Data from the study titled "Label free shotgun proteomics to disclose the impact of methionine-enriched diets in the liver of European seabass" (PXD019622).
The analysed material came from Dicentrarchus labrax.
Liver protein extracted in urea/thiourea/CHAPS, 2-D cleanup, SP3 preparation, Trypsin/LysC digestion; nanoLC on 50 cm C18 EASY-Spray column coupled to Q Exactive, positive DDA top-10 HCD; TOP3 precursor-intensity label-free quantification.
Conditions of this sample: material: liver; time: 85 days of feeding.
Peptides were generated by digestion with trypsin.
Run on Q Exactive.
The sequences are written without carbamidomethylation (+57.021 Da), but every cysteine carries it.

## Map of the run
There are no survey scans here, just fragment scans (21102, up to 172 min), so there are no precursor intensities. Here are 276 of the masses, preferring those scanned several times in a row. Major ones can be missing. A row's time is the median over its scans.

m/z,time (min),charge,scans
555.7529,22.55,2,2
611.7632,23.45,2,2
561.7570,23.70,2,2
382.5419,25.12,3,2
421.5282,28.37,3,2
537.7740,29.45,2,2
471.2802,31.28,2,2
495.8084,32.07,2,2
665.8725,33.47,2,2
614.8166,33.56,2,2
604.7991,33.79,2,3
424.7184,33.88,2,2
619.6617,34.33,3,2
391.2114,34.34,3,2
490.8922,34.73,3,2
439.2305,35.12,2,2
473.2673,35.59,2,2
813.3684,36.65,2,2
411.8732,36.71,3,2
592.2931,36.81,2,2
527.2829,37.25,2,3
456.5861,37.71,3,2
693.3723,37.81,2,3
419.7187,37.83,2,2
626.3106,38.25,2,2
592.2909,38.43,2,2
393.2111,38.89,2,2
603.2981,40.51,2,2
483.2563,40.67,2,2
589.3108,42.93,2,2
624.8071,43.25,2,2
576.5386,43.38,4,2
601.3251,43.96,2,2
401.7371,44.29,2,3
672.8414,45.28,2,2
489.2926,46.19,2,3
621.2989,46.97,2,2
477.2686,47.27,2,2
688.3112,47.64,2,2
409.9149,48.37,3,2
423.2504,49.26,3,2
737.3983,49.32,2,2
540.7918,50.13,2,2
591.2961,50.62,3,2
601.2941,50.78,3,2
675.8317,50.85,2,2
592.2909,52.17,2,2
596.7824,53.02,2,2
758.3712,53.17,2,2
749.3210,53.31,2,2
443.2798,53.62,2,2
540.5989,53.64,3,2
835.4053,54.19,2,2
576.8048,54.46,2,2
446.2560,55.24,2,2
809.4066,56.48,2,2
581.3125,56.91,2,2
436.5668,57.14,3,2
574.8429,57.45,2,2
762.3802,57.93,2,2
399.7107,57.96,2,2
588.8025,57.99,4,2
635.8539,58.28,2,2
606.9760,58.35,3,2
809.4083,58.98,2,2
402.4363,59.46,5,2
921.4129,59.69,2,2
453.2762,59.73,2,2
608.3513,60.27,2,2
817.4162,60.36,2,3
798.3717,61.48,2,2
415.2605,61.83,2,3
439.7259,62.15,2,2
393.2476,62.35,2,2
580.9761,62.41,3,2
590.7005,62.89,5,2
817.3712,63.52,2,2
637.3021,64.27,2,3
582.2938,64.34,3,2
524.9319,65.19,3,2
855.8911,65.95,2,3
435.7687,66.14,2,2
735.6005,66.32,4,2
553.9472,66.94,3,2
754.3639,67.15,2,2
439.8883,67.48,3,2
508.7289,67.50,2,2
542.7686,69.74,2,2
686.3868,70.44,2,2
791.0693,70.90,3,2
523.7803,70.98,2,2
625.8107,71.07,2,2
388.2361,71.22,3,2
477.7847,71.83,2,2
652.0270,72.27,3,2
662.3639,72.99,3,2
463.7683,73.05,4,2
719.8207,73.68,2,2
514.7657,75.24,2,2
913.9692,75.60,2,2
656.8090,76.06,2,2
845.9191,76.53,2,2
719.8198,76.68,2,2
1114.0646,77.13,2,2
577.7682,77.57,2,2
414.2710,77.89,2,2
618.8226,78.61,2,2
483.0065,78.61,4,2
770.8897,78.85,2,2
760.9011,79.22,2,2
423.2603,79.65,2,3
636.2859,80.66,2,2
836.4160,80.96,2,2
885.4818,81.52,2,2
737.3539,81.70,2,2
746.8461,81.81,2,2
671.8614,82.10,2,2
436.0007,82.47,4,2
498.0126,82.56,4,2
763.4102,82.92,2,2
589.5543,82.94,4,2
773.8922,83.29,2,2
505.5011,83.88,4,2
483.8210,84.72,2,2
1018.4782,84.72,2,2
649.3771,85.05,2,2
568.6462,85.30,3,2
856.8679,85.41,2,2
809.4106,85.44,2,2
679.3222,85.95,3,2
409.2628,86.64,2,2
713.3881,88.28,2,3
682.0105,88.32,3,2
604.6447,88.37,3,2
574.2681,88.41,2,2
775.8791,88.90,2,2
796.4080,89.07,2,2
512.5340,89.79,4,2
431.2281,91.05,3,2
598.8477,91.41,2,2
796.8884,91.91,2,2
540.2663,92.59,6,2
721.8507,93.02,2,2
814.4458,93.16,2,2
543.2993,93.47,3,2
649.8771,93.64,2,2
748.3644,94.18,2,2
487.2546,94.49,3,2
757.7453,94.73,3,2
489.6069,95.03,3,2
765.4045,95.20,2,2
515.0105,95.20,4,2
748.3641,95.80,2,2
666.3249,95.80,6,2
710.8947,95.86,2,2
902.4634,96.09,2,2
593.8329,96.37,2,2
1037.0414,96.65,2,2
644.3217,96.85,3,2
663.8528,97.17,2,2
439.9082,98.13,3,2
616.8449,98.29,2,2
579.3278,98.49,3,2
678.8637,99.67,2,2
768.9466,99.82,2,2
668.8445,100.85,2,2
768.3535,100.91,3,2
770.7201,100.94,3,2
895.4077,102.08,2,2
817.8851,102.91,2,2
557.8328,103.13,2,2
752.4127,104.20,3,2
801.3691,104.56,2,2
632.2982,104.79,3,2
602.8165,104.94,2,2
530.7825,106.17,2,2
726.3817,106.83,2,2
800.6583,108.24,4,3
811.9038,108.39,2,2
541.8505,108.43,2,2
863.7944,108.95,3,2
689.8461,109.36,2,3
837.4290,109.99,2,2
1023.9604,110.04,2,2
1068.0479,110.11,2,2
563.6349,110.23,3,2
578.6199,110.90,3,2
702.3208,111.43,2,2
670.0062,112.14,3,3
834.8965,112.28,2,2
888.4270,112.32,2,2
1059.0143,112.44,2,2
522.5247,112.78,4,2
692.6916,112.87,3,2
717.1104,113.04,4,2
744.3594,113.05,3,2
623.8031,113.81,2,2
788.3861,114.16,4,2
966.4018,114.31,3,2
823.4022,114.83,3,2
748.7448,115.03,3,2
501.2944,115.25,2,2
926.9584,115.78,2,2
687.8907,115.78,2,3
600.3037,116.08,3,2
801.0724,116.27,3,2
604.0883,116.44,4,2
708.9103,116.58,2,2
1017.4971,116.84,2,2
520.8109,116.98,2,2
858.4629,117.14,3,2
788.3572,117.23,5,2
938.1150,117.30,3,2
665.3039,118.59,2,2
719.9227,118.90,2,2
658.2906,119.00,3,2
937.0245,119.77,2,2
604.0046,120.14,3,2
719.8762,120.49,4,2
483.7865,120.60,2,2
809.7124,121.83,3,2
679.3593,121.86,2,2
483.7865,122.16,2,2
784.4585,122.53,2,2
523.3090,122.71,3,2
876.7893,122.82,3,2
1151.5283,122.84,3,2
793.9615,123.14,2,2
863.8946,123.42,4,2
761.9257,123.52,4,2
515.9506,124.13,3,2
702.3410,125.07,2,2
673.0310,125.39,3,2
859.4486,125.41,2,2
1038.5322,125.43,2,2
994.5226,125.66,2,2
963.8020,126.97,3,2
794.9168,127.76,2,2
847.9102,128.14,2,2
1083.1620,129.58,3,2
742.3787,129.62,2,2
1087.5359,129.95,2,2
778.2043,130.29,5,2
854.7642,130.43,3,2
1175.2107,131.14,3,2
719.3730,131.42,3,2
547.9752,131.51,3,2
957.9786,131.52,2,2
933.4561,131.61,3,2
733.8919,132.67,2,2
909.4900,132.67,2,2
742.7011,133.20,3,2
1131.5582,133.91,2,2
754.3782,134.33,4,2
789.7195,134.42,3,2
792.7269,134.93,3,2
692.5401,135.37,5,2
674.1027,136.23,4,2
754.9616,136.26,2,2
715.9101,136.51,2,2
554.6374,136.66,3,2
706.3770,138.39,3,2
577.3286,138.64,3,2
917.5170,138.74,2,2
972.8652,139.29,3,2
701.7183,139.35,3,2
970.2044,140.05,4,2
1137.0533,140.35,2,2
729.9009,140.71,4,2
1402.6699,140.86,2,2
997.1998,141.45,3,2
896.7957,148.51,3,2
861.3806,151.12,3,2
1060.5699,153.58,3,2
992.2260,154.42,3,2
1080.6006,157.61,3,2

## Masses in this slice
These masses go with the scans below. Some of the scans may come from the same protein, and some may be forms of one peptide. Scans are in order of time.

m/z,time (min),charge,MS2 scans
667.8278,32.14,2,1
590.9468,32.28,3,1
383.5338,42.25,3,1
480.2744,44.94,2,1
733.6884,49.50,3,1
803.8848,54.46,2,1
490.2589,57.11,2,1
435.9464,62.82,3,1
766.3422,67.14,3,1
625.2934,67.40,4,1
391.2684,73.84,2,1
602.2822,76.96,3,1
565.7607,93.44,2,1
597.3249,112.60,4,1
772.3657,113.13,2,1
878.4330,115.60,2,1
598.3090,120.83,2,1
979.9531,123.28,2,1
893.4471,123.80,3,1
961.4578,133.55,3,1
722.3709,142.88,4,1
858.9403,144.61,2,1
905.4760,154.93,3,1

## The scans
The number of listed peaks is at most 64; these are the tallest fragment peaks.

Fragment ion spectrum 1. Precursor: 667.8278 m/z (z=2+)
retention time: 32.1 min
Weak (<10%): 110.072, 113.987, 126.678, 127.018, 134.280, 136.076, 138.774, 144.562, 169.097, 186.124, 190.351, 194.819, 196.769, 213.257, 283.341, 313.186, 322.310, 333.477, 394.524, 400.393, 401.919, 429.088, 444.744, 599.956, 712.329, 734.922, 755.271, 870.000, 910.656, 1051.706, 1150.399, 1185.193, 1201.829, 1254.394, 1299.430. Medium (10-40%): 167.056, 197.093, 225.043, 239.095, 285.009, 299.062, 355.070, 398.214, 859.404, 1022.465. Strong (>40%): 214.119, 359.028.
Assignment: VNVYFNEAHGGK
Match probability: 0.90
Protein: Tubulin beta chain (TUB, E6ZF69)
Marked peaks: 110.072 imm(H), 136.076 imm(Y), 186.124 a2, 197.093 b2-NH3, 214.119 b2, 313.186 b3, 398.214 y4, 712.329 y7, 859.404 y8, 1022.465 y9

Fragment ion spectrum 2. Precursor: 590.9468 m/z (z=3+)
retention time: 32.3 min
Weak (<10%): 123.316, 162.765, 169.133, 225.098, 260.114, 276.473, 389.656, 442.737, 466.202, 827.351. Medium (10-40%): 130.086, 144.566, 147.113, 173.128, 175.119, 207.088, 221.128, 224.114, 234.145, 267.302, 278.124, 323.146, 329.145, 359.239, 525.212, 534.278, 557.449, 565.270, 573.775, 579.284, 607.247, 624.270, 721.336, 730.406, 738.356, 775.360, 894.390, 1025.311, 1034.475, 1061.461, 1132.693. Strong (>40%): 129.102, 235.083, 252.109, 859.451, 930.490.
Assignment: ASHNDVIGTTHLCMSK
Match probability: 0.90
Protein: Dysferlin, limb girdle muscular dystrophy 2B (autosomal recessive) (dysf, A0A8C4H4J8)
Marked peaks: 129.102 y1-H2O, 130.086 y1-NH3, 147.113 y1, 234.145 y2, 278.124 b3-H2O, 329.145 int(NDV), 466.202 int(HNDV), 525.212 b5, 565.270 y10-H2O^2, 607.247 b6-NH3, 624.270 b6, 738.356 y13^2, 775.360 y6, 1034.475 y9
Probable co-eluting peptide: NHAEELEALR [z=2] - 175.119 y1, 252.109 b2, 323.146 b3, 359.239 y3, 730.406 y6, 859.451 y7, 894.390 b8, 930.490 y8

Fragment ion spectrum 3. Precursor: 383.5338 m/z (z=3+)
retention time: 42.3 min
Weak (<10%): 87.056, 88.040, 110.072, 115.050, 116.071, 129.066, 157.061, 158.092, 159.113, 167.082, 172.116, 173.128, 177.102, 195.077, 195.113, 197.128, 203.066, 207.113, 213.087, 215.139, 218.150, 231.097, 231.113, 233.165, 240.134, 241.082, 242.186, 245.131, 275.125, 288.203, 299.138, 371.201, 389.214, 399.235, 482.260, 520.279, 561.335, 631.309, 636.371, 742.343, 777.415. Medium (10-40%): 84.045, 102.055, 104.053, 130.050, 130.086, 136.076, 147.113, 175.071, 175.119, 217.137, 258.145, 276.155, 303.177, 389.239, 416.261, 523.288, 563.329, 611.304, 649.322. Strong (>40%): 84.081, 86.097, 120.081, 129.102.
Assignment: EELKEMLEK
Match probability: 0.99
Protein: isopentenyl-diphosphate Delta-isomerase (idi1, A0A8P4G3Q9)
Marked peaks: 84.045 imm(E-H2O), 84.081 imm(K-NH3), 86.097 imm(L/I), 102.055 a1, 104.053 imm(M), 129.102 y1-H2O, 130.086 y1-NH3, 147.113 y1, 231.097 a2, 241.082 b2-H2O, 258.145 y2-H2O, 276.155 y2, 389.214 y6^2, 389.239 y3, 482.260 b4-H2O, 520.279 y4, 611.304 b5-H2O, 631.309 y5-H2O, 649.322 y5, 742.343 b6-H2O, 777.415 y6

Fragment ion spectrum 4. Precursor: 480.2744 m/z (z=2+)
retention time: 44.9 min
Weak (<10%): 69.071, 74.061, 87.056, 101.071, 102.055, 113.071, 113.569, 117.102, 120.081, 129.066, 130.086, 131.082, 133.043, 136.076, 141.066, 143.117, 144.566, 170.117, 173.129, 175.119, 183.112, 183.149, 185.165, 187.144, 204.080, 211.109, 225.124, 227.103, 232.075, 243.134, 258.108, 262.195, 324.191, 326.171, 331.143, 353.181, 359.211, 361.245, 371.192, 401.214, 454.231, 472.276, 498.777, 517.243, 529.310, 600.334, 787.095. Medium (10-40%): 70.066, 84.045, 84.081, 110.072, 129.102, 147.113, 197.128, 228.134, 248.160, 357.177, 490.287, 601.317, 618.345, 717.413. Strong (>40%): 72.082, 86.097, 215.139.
Assignment: EIVQELTK
Match probability: 0.99
Protein: Calponin-homology (CH) domain-containing protein (A0A8P4KSI7)
Marked peaks: 72.082 imm(V), 74.061 imm(T), 84.045 imm(E-H2O), 84.081 imm(K-NH3), 86.097 imm(L/I), 101.071 imm(Q), 102.055 a1, 129.102 y1-H2O, 130.086 y1-NH3, 147.113 y1, 215.139 a2, 225.124 b2-H2O, 228.134 int(VQ), 243.134 b2, 248.160 y2, 258.108 int(QE), 324.191 b3-H2O, 353.181 int(QEL-H2O), 357.177 int(VQE), 359.211 y6^2, 361.245 y3, 371.192 int(QEL), 472.276 y4-H2O, 490.287 y4, 600.334 y5-H2O, 601.317 y5-NH3, 618.345 y5, 717.413 y6

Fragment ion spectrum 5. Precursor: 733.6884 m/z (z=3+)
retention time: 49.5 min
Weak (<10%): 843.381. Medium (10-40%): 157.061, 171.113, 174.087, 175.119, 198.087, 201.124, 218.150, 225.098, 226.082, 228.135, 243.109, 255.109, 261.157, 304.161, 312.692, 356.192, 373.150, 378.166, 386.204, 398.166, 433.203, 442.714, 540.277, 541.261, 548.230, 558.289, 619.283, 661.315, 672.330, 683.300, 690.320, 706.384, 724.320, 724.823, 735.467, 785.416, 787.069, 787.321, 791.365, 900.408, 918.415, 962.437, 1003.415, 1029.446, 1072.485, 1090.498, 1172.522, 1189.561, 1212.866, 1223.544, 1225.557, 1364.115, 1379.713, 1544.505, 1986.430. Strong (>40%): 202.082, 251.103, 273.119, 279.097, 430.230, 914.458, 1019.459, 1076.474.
Assignment: NSALGNKDAEDGLELNQPDAK
Match probability: 0.99
Protein: Solute carrier family 22 member 16 (slc22a16, A0A8C4EX04)
Marked peaks: 174.087 a2, 201.124 y2-NH3, 202.082 b2, 218.150 y2, 255.109 b3-H2O, 273.119 b3, 356.192 int(LNQ), 386.204 b4, 430.230 y4, 540.277 y5-H2O, 541.261 y5-NH3, 558.289 y5, 672.330 y6, 785.416 y7, 914.458 y8, 1172.522 b12

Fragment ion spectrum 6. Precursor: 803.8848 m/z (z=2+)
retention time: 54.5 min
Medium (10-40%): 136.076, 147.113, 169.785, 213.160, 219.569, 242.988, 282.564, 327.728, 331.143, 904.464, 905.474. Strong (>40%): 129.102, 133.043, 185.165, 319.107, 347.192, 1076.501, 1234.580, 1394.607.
Assignment: VLCGTGDTVEEVAEK
Match probability: 0.90
Protein: Threonine synthase like 1 (LOC127369433, A0A8C4HX15)
Marked peaks: 129.102 y1-H2O, 133.043 imm(C(cam)), 147.113 y1, 185.165 a2, 213.160 b2, 319.107 int(CGT), 331.143 int(LCG), 347.192 y3, 904.464 y8, 905.474 y8 isotope, 1076.501 y10, 1234.580 y12, 1394.607 y13

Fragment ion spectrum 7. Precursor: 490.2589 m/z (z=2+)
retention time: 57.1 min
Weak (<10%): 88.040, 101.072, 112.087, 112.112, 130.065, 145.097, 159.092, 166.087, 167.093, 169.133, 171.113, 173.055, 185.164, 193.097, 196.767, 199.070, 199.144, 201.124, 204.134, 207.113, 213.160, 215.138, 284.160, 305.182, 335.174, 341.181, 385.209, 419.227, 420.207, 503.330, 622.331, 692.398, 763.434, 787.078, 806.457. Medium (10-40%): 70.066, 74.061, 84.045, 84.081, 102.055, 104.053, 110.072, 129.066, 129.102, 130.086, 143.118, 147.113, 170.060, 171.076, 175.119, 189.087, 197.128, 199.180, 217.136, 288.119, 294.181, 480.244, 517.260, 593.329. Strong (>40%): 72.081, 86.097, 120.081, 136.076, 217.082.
Assignment: TDAVIGEFK
Match probability: 0.99
Protein: Dysferlin, limb girdle muscular dystrophy 2B (autosomal recessive) (dysf, A0A8C4H4J8)
Marked peaks: 72.081 imm(V), 74.061 a1, 84.045 imm(E-H2O), 84.081 imm(K-NH3), 86.097 imm(L/I), 88.040 imm(D), 102.055 imm(E), 120.081 imm(F), 129.102 y1-H2O, 130.086 y1-NH3, 143.118 int(AV-CO), 147.113 y1, 171.113 int(AV), 185.164 int(VI-CO), 189.087 a2, 199.070 b2-H2O, 213.160 int(VI), 217.082 b2, 288.119 b3, 294.181 y2, 480.244 y4, 593.329 y5, 692.398 y6, 763.434 y7

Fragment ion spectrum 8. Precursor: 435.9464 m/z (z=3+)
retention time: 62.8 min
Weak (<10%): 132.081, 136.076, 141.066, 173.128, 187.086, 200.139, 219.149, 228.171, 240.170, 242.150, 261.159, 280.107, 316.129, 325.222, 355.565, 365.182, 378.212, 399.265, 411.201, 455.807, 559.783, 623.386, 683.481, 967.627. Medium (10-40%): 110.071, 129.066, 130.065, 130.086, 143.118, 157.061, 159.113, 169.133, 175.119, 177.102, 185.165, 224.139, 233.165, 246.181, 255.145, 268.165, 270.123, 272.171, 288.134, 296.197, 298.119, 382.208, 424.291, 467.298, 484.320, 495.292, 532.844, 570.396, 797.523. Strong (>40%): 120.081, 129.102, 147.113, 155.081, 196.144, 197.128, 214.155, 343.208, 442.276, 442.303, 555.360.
Assignment: QLPGINIKPVVK
Match probability: 0.99
Protein: Dysferlin, limb girdle muscular dystrophy 2B (autosomal recessive) (dysf, A0A8C4H4J8)
Marked peaks: 129.102 y1-H2O, 130.086 y1-NH3, 147.113 y1, 173.128 y3^2, 214.155 a2, 224.139 b2-H2O, 228.171 y2-H2O, 242.150 b2, 246.181 y2, 268.165 int(LPG), 296.197 int(PVV), 325.222 int(KPV), 355.565 y10^3, 378.212 b4-H2O, 382.208 int(PGIN), 399.265 y7^2, 424.291 y4-H2O, 442.303 y4, 455.807 y8^2, 484.320 y9^2, 495.292 int(PGINI), 532.844 y10^2, 570.396 y5, 623.386 int(PGINIK), 683.481 y6, 797.523 y7, 967.627 y9

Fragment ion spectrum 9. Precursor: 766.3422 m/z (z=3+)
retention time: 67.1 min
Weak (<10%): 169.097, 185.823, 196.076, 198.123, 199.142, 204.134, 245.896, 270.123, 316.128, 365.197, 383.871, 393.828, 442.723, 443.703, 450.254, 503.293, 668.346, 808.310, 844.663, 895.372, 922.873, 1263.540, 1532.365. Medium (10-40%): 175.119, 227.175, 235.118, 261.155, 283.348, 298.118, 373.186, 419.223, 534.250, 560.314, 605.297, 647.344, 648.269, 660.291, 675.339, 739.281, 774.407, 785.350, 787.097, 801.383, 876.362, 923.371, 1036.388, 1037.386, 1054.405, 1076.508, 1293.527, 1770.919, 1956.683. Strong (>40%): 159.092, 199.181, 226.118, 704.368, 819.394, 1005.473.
Assignment: EWPHQSECPAAWNGSGAVSAR
Match probability: 0.90
Protein: Syntaxin binding protein 3 (stxbp3, A0A8C4GL94)
Marked peaks: 159.092 imm(W), 175.119 y1, 298.118 b2-H2O, 316.128 b2, 503.293 y5, 560.314 y6, 647.344 y7, 660.291 b5-H2O, 704.368 y8, 739.281 int(PHQSEC), 801.383 y9-NH3, 876.362 b7-H2O, 1036.388 b8-H2O, 1037.386 b8-H2O isotope, 1054.405 b8, 1293.527 b11

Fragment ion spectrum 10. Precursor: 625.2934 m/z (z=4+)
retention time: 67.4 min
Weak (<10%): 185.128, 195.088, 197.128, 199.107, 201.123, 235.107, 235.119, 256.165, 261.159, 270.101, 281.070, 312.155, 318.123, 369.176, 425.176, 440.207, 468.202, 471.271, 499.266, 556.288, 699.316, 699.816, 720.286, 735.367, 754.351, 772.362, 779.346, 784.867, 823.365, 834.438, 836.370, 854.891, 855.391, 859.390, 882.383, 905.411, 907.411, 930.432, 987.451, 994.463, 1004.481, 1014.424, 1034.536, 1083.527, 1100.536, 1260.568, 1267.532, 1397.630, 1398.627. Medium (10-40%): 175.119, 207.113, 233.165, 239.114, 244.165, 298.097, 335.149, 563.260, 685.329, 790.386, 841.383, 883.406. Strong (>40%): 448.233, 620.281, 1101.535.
Assignment: unidentified

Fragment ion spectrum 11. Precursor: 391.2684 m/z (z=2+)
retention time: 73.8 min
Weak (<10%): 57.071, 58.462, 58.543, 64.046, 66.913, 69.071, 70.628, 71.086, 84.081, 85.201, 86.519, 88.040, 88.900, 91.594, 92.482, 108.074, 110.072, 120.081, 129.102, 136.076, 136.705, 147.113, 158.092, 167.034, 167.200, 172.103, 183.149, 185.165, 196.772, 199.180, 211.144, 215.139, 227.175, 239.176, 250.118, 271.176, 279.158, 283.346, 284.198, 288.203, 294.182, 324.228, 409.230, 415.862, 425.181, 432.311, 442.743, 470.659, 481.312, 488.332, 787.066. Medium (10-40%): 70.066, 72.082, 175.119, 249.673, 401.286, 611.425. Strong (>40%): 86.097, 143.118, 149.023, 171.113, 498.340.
Assignment: AVLPLIR
Match probability: 0.95
Protein: 'D-beta-hydroxybutyrate dehydrogenase, mitochondrial ' (BDH1, E6ZIX0)
Marked peaks: 70.066 imm(P), 72.082 imm(V), 86.097 imm(L/I), 143.118 a2, 158.092 y1-NH3, 171.113 b2, 175.119 y1, 183.149 int(LP-CO), 199.180 int(LI-CO), 211.144 int(LP), 227.175 int(LI), 249.673 y4^2, 271.176 y2-NH3, 284.198 b3, 288.203 y2, 324.228 int(LPL), 401.286 y3, 481.312 y4-NH3, 498.340 y4, 611.425 y5

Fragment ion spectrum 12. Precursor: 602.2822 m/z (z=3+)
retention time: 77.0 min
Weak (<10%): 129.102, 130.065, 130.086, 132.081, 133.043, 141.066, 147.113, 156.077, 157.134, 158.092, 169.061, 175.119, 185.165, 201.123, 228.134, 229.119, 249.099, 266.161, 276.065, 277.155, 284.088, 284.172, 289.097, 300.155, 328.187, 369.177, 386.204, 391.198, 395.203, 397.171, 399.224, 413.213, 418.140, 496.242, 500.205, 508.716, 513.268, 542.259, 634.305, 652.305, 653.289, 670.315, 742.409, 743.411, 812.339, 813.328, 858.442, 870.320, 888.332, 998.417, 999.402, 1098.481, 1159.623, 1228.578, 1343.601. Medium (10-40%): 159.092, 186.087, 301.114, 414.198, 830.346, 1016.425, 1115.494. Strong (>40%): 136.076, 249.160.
Assignment: YLNADLVWCQEEHK
Match probability: 0.99
Protein: 2-oxoglutarate dehydrogenase complex component E1 (OGDH, A0A8P4FZA4)
Marked peaks: 129.102 y1-H2O, 130.086 y1-NH3, 133.043 imm(C(cam)), 136.076 imm(Y), 147.113 y1, 158.092 int(NA-CO), 159.092 imm(W), 186.087 int(NA), 201.123 int(DL-CO), 228.134 int(LN), 229.119 int(DL), 249.160 a2, 266.161 y2-H2O, 277.155 b2, 284.172 y2, 289.097 int(CQ), 300.155 int(ADL), 301.114 int(NAD), 328.187 int(DLV), 391.198 b3, 395.203 y3-H2O, 399.224 int(ADLV), 413.213 y3, 414.198 int(LNAD), 418.140 int(CQE), 500.205 y7-NH3^2, 508.716 y7^2, 542.259 y4, 652.305 y5-H2O, 653.289 y5-NH3, 670.315 y5, 812.339 y6-H2O, 830.346 y6, 998.417 y7-H2O, 999.402 y7-NH3, 1016.425 y7, 1115.494 y8, 1228.578 y9, 1343.601 y10

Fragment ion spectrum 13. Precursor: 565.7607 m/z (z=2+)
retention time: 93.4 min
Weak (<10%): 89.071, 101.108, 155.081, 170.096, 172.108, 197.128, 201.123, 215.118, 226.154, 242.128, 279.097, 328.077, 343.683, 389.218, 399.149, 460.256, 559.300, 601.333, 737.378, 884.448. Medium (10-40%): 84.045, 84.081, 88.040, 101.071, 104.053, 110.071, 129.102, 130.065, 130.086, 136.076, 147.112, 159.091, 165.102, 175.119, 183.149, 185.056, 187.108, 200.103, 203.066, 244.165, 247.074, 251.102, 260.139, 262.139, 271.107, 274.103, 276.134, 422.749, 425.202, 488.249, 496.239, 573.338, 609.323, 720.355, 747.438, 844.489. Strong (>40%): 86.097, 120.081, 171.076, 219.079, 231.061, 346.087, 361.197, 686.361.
Assignment: DMFQIAYDK
Match probability: 0.95
Protein: Atypical kinase COQ8A, mitochondrial (coq8aa, A0A8C4E9I2)
Marked peaks: 84.045 imm(Q-NH3), 84.081 imm(K-NH3), 86.097 imm(L/I), 88.040 a1, 101.071 imm(Q), 101.108 imm(K), 104.053 imm(M), 120.081 imm(F), 129.102 y1-H2O, 130.086 y1-NH3, 136.076 imm(Y), 147.112 y1, 219.079 a2, 247.074 b2, 262.139 y2, 389.218 int(FQI), 425.202 y3, 460.256 int(FQIA), 496.239 y4, 609.323 y5, 720.355 y6-NH3, 737.378 y6, 884.448 y7

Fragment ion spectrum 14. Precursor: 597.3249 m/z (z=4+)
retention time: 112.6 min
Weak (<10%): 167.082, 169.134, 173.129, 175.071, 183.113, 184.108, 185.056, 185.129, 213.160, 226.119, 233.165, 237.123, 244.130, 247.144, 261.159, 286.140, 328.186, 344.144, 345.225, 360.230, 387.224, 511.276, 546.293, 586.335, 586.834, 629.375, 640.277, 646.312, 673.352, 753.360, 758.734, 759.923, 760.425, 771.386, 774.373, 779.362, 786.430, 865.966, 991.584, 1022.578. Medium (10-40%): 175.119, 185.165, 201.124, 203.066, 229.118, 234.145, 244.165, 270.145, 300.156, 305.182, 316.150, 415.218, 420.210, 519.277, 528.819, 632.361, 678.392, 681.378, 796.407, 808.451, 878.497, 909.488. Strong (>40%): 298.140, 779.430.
Assignment: LDALDKDPYALDSLARPLPFR
Match probability: 0.99
Protein: MIA SH3 domain ER export factor 2 (A0A8C4I9X4)
Marked peaks: 175.119 y1, 201.124 a2, 229.118 b2, 300.156 b3, 528.819 y9^2, 586.335 y10^2, 586.834 y10^2 isotope, 629.375 y5, 678.392 y12^2, 759.923 y13^2, 760.425 y13^2 isotope, 771.386 b7, 808.451 y14^2, 865.966 y15^2

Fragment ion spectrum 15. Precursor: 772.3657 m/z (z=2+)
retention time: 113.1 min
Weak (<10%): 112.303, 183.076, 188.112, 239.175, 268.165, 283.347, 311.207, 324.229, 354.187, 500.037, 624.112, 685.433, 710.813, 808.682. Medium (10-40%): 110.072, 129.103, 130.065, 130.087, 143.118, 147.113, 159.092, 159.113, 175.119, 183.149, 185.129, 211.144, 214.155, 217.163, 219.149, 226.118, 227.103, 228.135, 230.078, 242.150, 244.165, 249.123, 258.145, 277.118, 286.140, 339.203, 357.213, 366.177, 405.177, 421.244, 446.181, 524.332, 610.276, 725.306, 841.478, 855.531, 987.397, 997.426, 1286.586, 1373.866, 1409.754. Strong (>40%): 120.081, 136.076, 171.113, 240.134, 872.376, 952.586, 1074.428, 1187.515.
Assignment: AVSVLSDFDFCQR
Match probability: 0.99
Protein: Threonine synthase like 1 (LOC127369433, A0A8C4HX15)
Marked peaks: 120.081 imm(F), 143.118 a2, 171.113 b2, 175.119 y1, 240.134 b3-H2O, 258.145 b3, 339.203 b4-H2O, 357.213 b4, 446.181 y3-NH3, 610.276 y4, 725.306 y5, 872.376 y6, 987.397 y7, 1074.428 y8, 1187.515 y9, 1286.586 y10

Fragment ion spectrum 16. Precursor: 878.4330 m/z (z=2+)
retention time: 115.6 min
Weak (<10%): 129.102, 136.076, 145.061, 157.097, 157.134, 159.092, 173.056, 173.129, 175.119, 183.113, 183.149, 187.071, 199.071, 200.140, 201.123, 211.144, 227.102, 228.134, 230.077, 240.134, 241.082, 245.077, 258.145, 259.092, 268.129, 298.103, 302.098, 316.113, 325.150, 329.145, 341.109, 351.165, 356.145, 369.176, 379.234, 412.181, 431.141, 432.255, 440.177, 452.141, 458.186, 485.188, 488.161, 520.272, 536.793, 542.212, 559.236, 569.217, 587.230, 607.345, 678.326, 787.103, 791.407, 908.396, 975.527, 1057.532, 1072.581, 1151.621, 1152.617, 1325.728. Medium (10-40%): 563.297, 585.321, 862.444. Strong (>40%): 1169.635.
Assignment: GDEEGVPPIAIDMSGIR
Match probability: 0.99
Protein: Calponin-homology (CH) domain-containing protein (A0A8P4KSI7)
Marked peaks: 129.102 int(GV-CO), 145.061 a2, 157.097 int(GV), 173.056 b2, 175.119 y1, 183.149 int(PI-CO), 187.071 int(EG), 211.144 int(PI), 240.134 int(SGI-H2O), 241.082 int(EE-H2O), 245.077 int(DE), 258.145 int(SGI), 259.092 int(EE), 298.103 int(EEG-H2O), 302.098 b3, 316.113 int(EEG), 379.234 int(PPIA), 431.141 b4, 432.255 y4, 488.161 b5, 536.793 y10^2, 559.236 a6, 563.297 y5, 569.217 b6-H2O, 585.321 y11^2, 587.230 b6, 607.345 int(PPIAID), 678.326 y6, 791.407 y7, 862.444 y8, 975.527 y9, 1072.581 y10, 1151.621 y11-H2O, 1152.617 y11-NH3, 1169.635 y11, 1325.728 y13

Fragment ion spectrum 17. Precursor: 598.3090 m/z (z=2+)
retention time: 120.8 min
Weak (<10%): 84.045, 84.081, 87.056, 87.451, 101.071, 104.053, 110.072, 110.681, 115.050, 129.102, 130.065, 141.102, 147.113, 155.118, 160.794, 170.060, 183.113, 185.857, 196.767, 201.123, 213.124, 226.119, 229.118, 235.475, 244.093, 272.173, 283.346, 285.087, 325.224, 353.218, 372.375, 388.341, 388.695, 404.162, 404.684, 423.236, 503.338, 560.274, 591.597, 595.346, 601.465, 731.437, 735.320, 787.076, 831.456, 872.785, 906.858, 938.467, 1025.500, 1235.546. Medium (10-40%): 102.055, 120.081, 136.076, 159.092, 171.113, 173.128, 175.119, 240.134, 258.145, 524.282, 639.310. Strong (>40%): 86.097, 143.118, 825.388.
Assignment: GLSIWDTFTR
Match probability: 0.99
Protein: Klotho (kl, A0A8C4GQZ4)
Marked peaks: 86.097 imm(L/I), 120.081 imm(F), 143.118 a2, 159.092 imm(W), 171.113 b2, 173.128 int(LS-CO), 175.119 y1, 183.113 int(LS-H2O), 201.123 int(LS), 240.134 b3-H2O, 258.145 b3, 353.218 b4-H2O, 404.684 y6-NH3^2, 423.236 y3, 524.282 y4, 639.310 y5, 825.388 y6, 938.467 y7, 1025.500 y8

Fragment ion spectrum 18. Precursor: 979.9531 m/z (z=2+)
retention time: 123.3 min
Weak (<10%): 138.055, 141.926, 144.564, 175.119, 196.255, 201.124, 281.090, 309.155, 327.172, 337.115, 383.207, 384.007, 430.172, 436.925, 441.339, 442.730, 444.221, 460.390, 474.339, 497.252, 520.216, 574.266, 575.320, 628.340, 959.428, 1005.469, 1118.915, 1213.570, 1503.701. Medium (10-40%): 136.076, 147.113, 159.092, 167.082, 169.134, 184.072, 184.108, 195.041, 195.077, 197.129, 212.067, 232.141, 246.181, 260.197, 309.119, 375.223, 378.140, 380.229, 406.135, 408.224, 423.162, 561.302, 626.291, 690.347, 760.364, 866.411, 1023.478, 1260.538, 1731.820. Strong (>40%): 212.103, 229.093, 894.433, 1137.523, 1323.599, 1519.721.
Assignment: NNPNPVWNEGFEWDLK
Match probability: 0.99
Protein: Dysferlin, limb girdle muscular dystrophy 2B (autosomal recessive) (dysf, A0A8C4H4J8)
Marked peaks: 147.113 y1, 159.092 imm(W), 169.134 int(PV-CO), 184.108 int(NP-CO), 197.129 int(PV), 212.067 b2-NH3, 212.103 int(NP), 229.093 b2, 260.197 y2, 309.119 b3-NH3, 309.155 int(PNP), 375.223 y3, 383.207 int(PVW), 408.224 int(PNPV), 423.162 b4-NH3, 430.172 int(WNE), 497.252 int(NPVW), 520.216 b5-NH3, 561.302 y4, 626.291 int(PVWNE), 690.347 y5, 760.364 y12^2, 894.433 y7, 1005.469 y8-H2O, 1023.478 y8, 1137.523 y9, 1323.599 y10, 1519.721 y12

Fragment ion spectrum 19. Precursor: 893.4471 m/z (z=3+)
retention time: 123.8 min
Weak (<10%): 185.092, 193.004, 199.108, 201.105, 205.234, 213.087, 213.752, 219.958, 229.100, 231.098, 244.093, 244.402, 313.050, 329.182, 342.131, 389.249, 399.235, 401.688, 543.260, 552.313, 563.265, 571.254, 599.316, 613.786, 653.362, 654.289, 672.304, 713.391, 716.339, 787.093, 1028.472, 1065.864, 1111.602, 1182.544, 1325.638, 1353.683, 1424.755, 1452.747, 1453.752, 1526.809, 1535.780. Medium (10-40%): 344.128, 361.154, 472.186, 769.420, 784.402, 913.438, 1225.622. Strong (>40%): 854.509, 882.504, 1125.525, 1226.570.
Assignment: RLEAELGIPMDQVTPDEMTYLTR
Match probability: 0.99
Protein: isopentenyl-diphosphate Delta-isomerase (idi1, A0A8P4G3Q9)
Marked peaks: 185.092 int(PD-CO), 199.108 int(TP), 201.105 int(PM-CO), 213.087 int(PD), 229.100 int(PM), 244.093 int(DQ), 329.182 int(QVT), 342.131 int(PDE), 344.128 int(PMD), 389.249 y3, 399.235 b3, 472.186 int(PMDQ), 552.313 y4, 563.265 y9^2, 571.254 int(PMDQV), 599.316 b5, 613.786 y10^2, 653.362 y5, 672.304 int(PMDQVT), 769.420 b7, 784.402 y6, 854.509 a8, 882.504 b8, 913.438 y7, 1028.472 y8, 1125.525 y9, 1225.622 b11, 1226.570 y10, 1325.638 y11, 1353.683 b12, 1424.755 a13, 1452.747 b13, 1453.752 b13 isotope, 1535.780 b14-H2O

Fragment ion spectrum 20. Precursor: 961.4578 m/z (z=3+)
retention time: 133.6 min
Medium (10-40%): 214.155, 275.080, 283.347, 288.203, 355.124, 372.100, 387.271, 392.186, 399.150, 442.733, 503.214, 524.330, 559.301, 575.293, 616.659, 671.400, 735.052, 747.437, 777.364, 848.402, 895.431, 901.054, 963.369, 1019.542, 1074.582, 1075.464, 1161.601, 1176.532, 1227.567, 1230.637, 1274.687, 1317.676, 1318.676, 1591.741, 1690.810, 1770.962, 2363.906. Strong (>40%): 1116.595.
Assignment: QLYDCNWIVVNCSNPANYFHVLR
Match probability: 0.99
Protein: 2-oxoglutarate dehydrogenase complex component E1 (OGDH, A0A8P4FZA4)
Marked peaks: 214.155 a2, 275.080 int(CN), 288.203 y2, 387.271 y3, 503.214 b4-NH3, 524.330 y4, 671.400 y5, 963.369 b7-NH3, 1019.542 y8, 1075.464 b8-H2O, 1116.595 y9, 1230.637 y10, 1317.676 y11, 1318.676 y11 isotope, 1591.741 y13, 1690.810 y14
Probable co-eluting peptide: EDQFQLSLLAAMGNTQR [z=2] - 575.293 y5, 777.364 y7, 848.402 y8, 1161.601 y11, 1274.687 y12

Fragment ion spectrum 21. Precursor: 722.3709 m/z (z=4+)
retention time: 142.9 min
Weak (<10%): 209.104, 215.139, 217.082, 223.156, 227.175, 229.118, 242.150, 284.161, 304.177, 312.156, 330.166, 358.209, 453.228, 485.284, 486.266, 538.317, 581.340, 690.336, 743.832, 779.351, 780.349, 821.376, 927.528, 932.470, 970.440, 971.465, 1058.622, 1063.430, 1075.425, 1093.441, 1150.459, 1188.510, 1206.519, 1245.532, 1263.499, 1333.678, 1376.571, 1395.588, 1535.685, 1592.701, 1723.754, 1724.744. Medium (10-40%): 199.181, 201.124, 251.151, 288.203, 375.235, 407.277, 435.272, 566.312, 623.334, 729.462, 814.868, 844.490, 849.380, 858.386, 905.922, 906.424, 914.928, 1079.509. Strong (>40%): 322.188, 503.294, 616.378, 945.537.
Assignment: IAHIMGPPDQCEHAASIITDLLQSIR
Match probability: 0.99
Protein: K Homology domain-containing protein (A0A8P4KHU1)
Marked peaks: 199.181 int(II-CO), 201.124 int(SI), 209.104 int(AH), 215.139 int(IT), 217.082 int(TD), 223.156 int(HI-CO), 227.175 int(II), 229.118 int(DL), 242.150 int(LQ), 251.151 int(HI), 288.203 y2, 304.177 b3-H2O, 312.156 int(ITD-H2O), 322.188 b3, 330.166 int(ITD), 358.209 y3-NH3, 375.235 y3, 407.277 a4, 435.272 b4, 453.228 int(AHIM), 485.284 y4-H2O, 486.266 y4-NH3, 503.294 y4, 538.317 a5, 566.312 b5, 616.378 y5, 623.334 b6, 729.462 y6, 743.832 b13^2, 779.351 b14^2, 814.868 b15^2, 844.490 y7, 849.380 b16-H2O^2, 858.386 b16^2, 905.922 b17-H2O^2, 906.424 b17-H2O^2 isotope, 914.928 b17^2, 927.528 y8-H2O, 932.470 b9, 945.537 y8, 971.465 b18^2, 1058.622 y9, 1079.509 b20^2

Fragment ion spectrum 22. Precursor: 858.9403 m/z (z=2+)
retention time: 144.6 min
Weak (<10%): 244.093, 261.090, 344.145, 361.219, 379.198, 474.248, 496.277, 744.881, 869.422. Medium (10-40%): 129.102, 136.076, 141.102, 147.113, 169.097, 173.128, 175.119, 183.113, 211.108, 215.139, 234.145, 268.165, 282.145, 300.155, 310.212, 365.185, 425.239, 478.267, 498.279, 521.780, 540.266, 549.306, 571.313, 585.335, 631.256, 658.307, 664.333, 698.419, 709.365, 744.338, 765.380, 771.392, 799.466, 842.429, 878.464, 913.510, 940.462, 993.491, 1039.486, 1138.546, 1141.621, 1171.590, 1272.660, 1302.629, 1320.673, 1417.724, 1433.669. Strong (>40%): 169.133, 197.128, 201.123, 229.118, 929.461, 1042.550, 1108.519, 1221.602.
Assignment: EVAPVLDDITDAIMSK
Match probability: 0.99
Protein: 'D-beta-hydroxybutyrate dehydrogenase, mitochondrial ' (BDH1, E6ZIX0)
Marked peaks: 129.102 y1-H2O, 147.113 y1, 201.123 a2, 211.108 b2-H2O, 229.118 b2, 234.145 y2, 268.165 int(VAP), 282.145 b3-H2O, 300.155 b3, 310.212 int(PVL), 344.145 int(LDD), 365.185 y3, 379.198 b4-H2O, 425.239 int(PVLD), 478.267 y4, 496.277 b5, 540.266 int(PVLDD), 549.306 y5, 664.333 y6, 709.365 y13^2, 744.881 y14^2, 765.380 y7, 878.464 y8, 993.491 y9, 1108.519 y10, 1221.602 y11, 1320.673 y12, 1417.724 y13

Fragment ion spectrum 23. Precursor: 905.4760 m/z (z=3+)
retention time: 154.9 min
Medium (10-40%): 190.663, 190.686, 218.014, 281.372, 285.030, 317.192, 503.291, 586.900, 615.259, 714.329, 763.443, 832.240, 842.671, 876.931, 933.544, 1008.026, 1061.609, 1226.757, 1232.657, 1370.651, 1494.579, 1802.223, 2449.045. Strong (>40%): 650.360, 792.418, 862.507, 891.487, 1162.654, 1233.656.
Assignment: unidentified

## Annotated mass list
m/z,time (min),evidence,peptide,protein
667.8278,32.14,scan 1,VNVYFNEAHGGK,TUB
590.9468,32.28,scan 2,ASHNDVIGTTHLCMSK,dysf
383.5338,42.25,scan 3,EELKEMLEK,idi1
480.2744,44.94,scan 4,EIVQELTK,Calponin-homology (CH) domain-containing protein (A0A8P4KSI7)
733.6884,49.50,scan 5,NSALGNKDAEDGLELNQPDAK,slc22a16
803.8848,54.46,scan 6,VLCGTGDTVEEVAEK,Threonine synthase like 1 (A0A8C4HX15)
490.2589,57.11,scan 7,TDAVIGEFK,dysf
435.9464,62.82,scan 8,QLPGINIKPVVK,dysf
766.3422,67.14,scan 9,EWPHQSECPAAWNGSGAVSAR,stxbp3
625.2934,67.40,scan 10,no label,-
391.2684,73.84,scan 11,AVLPLIR,BDH1
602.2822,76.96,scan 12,YLNADLVWCQEEHK,OGDH
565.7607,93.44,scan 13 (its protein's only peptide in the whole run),DMFQIAYDK,coq8aa (rests on one peptide)
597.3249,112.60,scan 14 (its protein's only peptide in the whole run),LDALDKDPYALDSLARPLPFR,MIA SH3 domain ER export factor 2 (A0A8C4I9X4) (rests on one peptide)
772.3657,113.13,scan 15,AVSVLSDFDFCQR,Threonine synthase like 1 (A0A8C4HX15)
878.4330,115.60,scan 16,GDEEGVPPIAIDMSGIR,Calponin-homology (CH) domain-containing protein (A0A8P4KSI7)
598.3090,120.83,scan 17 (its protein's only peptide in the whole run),GLSIWDTFTR,Klotho (A0A8C4GQZ4) (rests on one peptide)
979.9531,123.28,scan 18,NNPNPVWNEGFEWDLK,dysf
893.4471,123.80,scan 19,RLEAELGIPMDQVTPDEMTYLTR,idi1
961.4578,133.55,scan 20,QLYDCNWIVVNCSNPANYFHVLR,OGDH
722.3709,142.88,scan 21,IAHIMGPPDQCEHAASIITDLLQSIR,K Homology domain-containing protein (A0A8P4KHU1)
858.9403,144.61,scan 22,EVAPVLDDITDAIMSK,BDH1
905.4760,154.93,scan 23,no label,-

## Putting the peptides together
- Scans 2, 7, 8 and 18: 4 peptides of Dysferlin, limb girdle muscular dystrophy 2B (autosomal recessive) (dysf, A0A8C4H4J8). These scans cover residues 40-55, 251-262, 314-322 and 489-504 of its 2138 residues.
- Scans 3 and 19: 2 peptides of isopentenyl-diphosphate Delta-isomerase (idi1, A0A8P4G3Q9). These scans cover residues 211-233 and 277-285 of its 327 residues.
- Scans 4 and 16: 2 peptides of Calponin-homology (CH) domain-containing protein (A0A8P4KSI7). These scans cover residues 28-35 and 289-305 of its 605 residues.
- Scans 6 and 15: 2 peptides of Threonine synthase like 1 (LOC127369433, A0A8C4HX15). These scans cover residues 183-197 and 409-421 of its 725 residues.
- Scans 11 and 22: 2 peptides of 'D-beta-hydroxybutyrate dehydrogenase, mitochondrial ' (BDH1, E6ZIX0). These scans cover residues 197-203 and 313-328 of its 361 residues.
- Scans 12 and 20: 2 peptides of 2-oxoglutarate dehydrogenase complex component E1 (OGDH, A0A8P4FZA4). These scans cover residues 842-864 and 969-982 of its 1044 residues.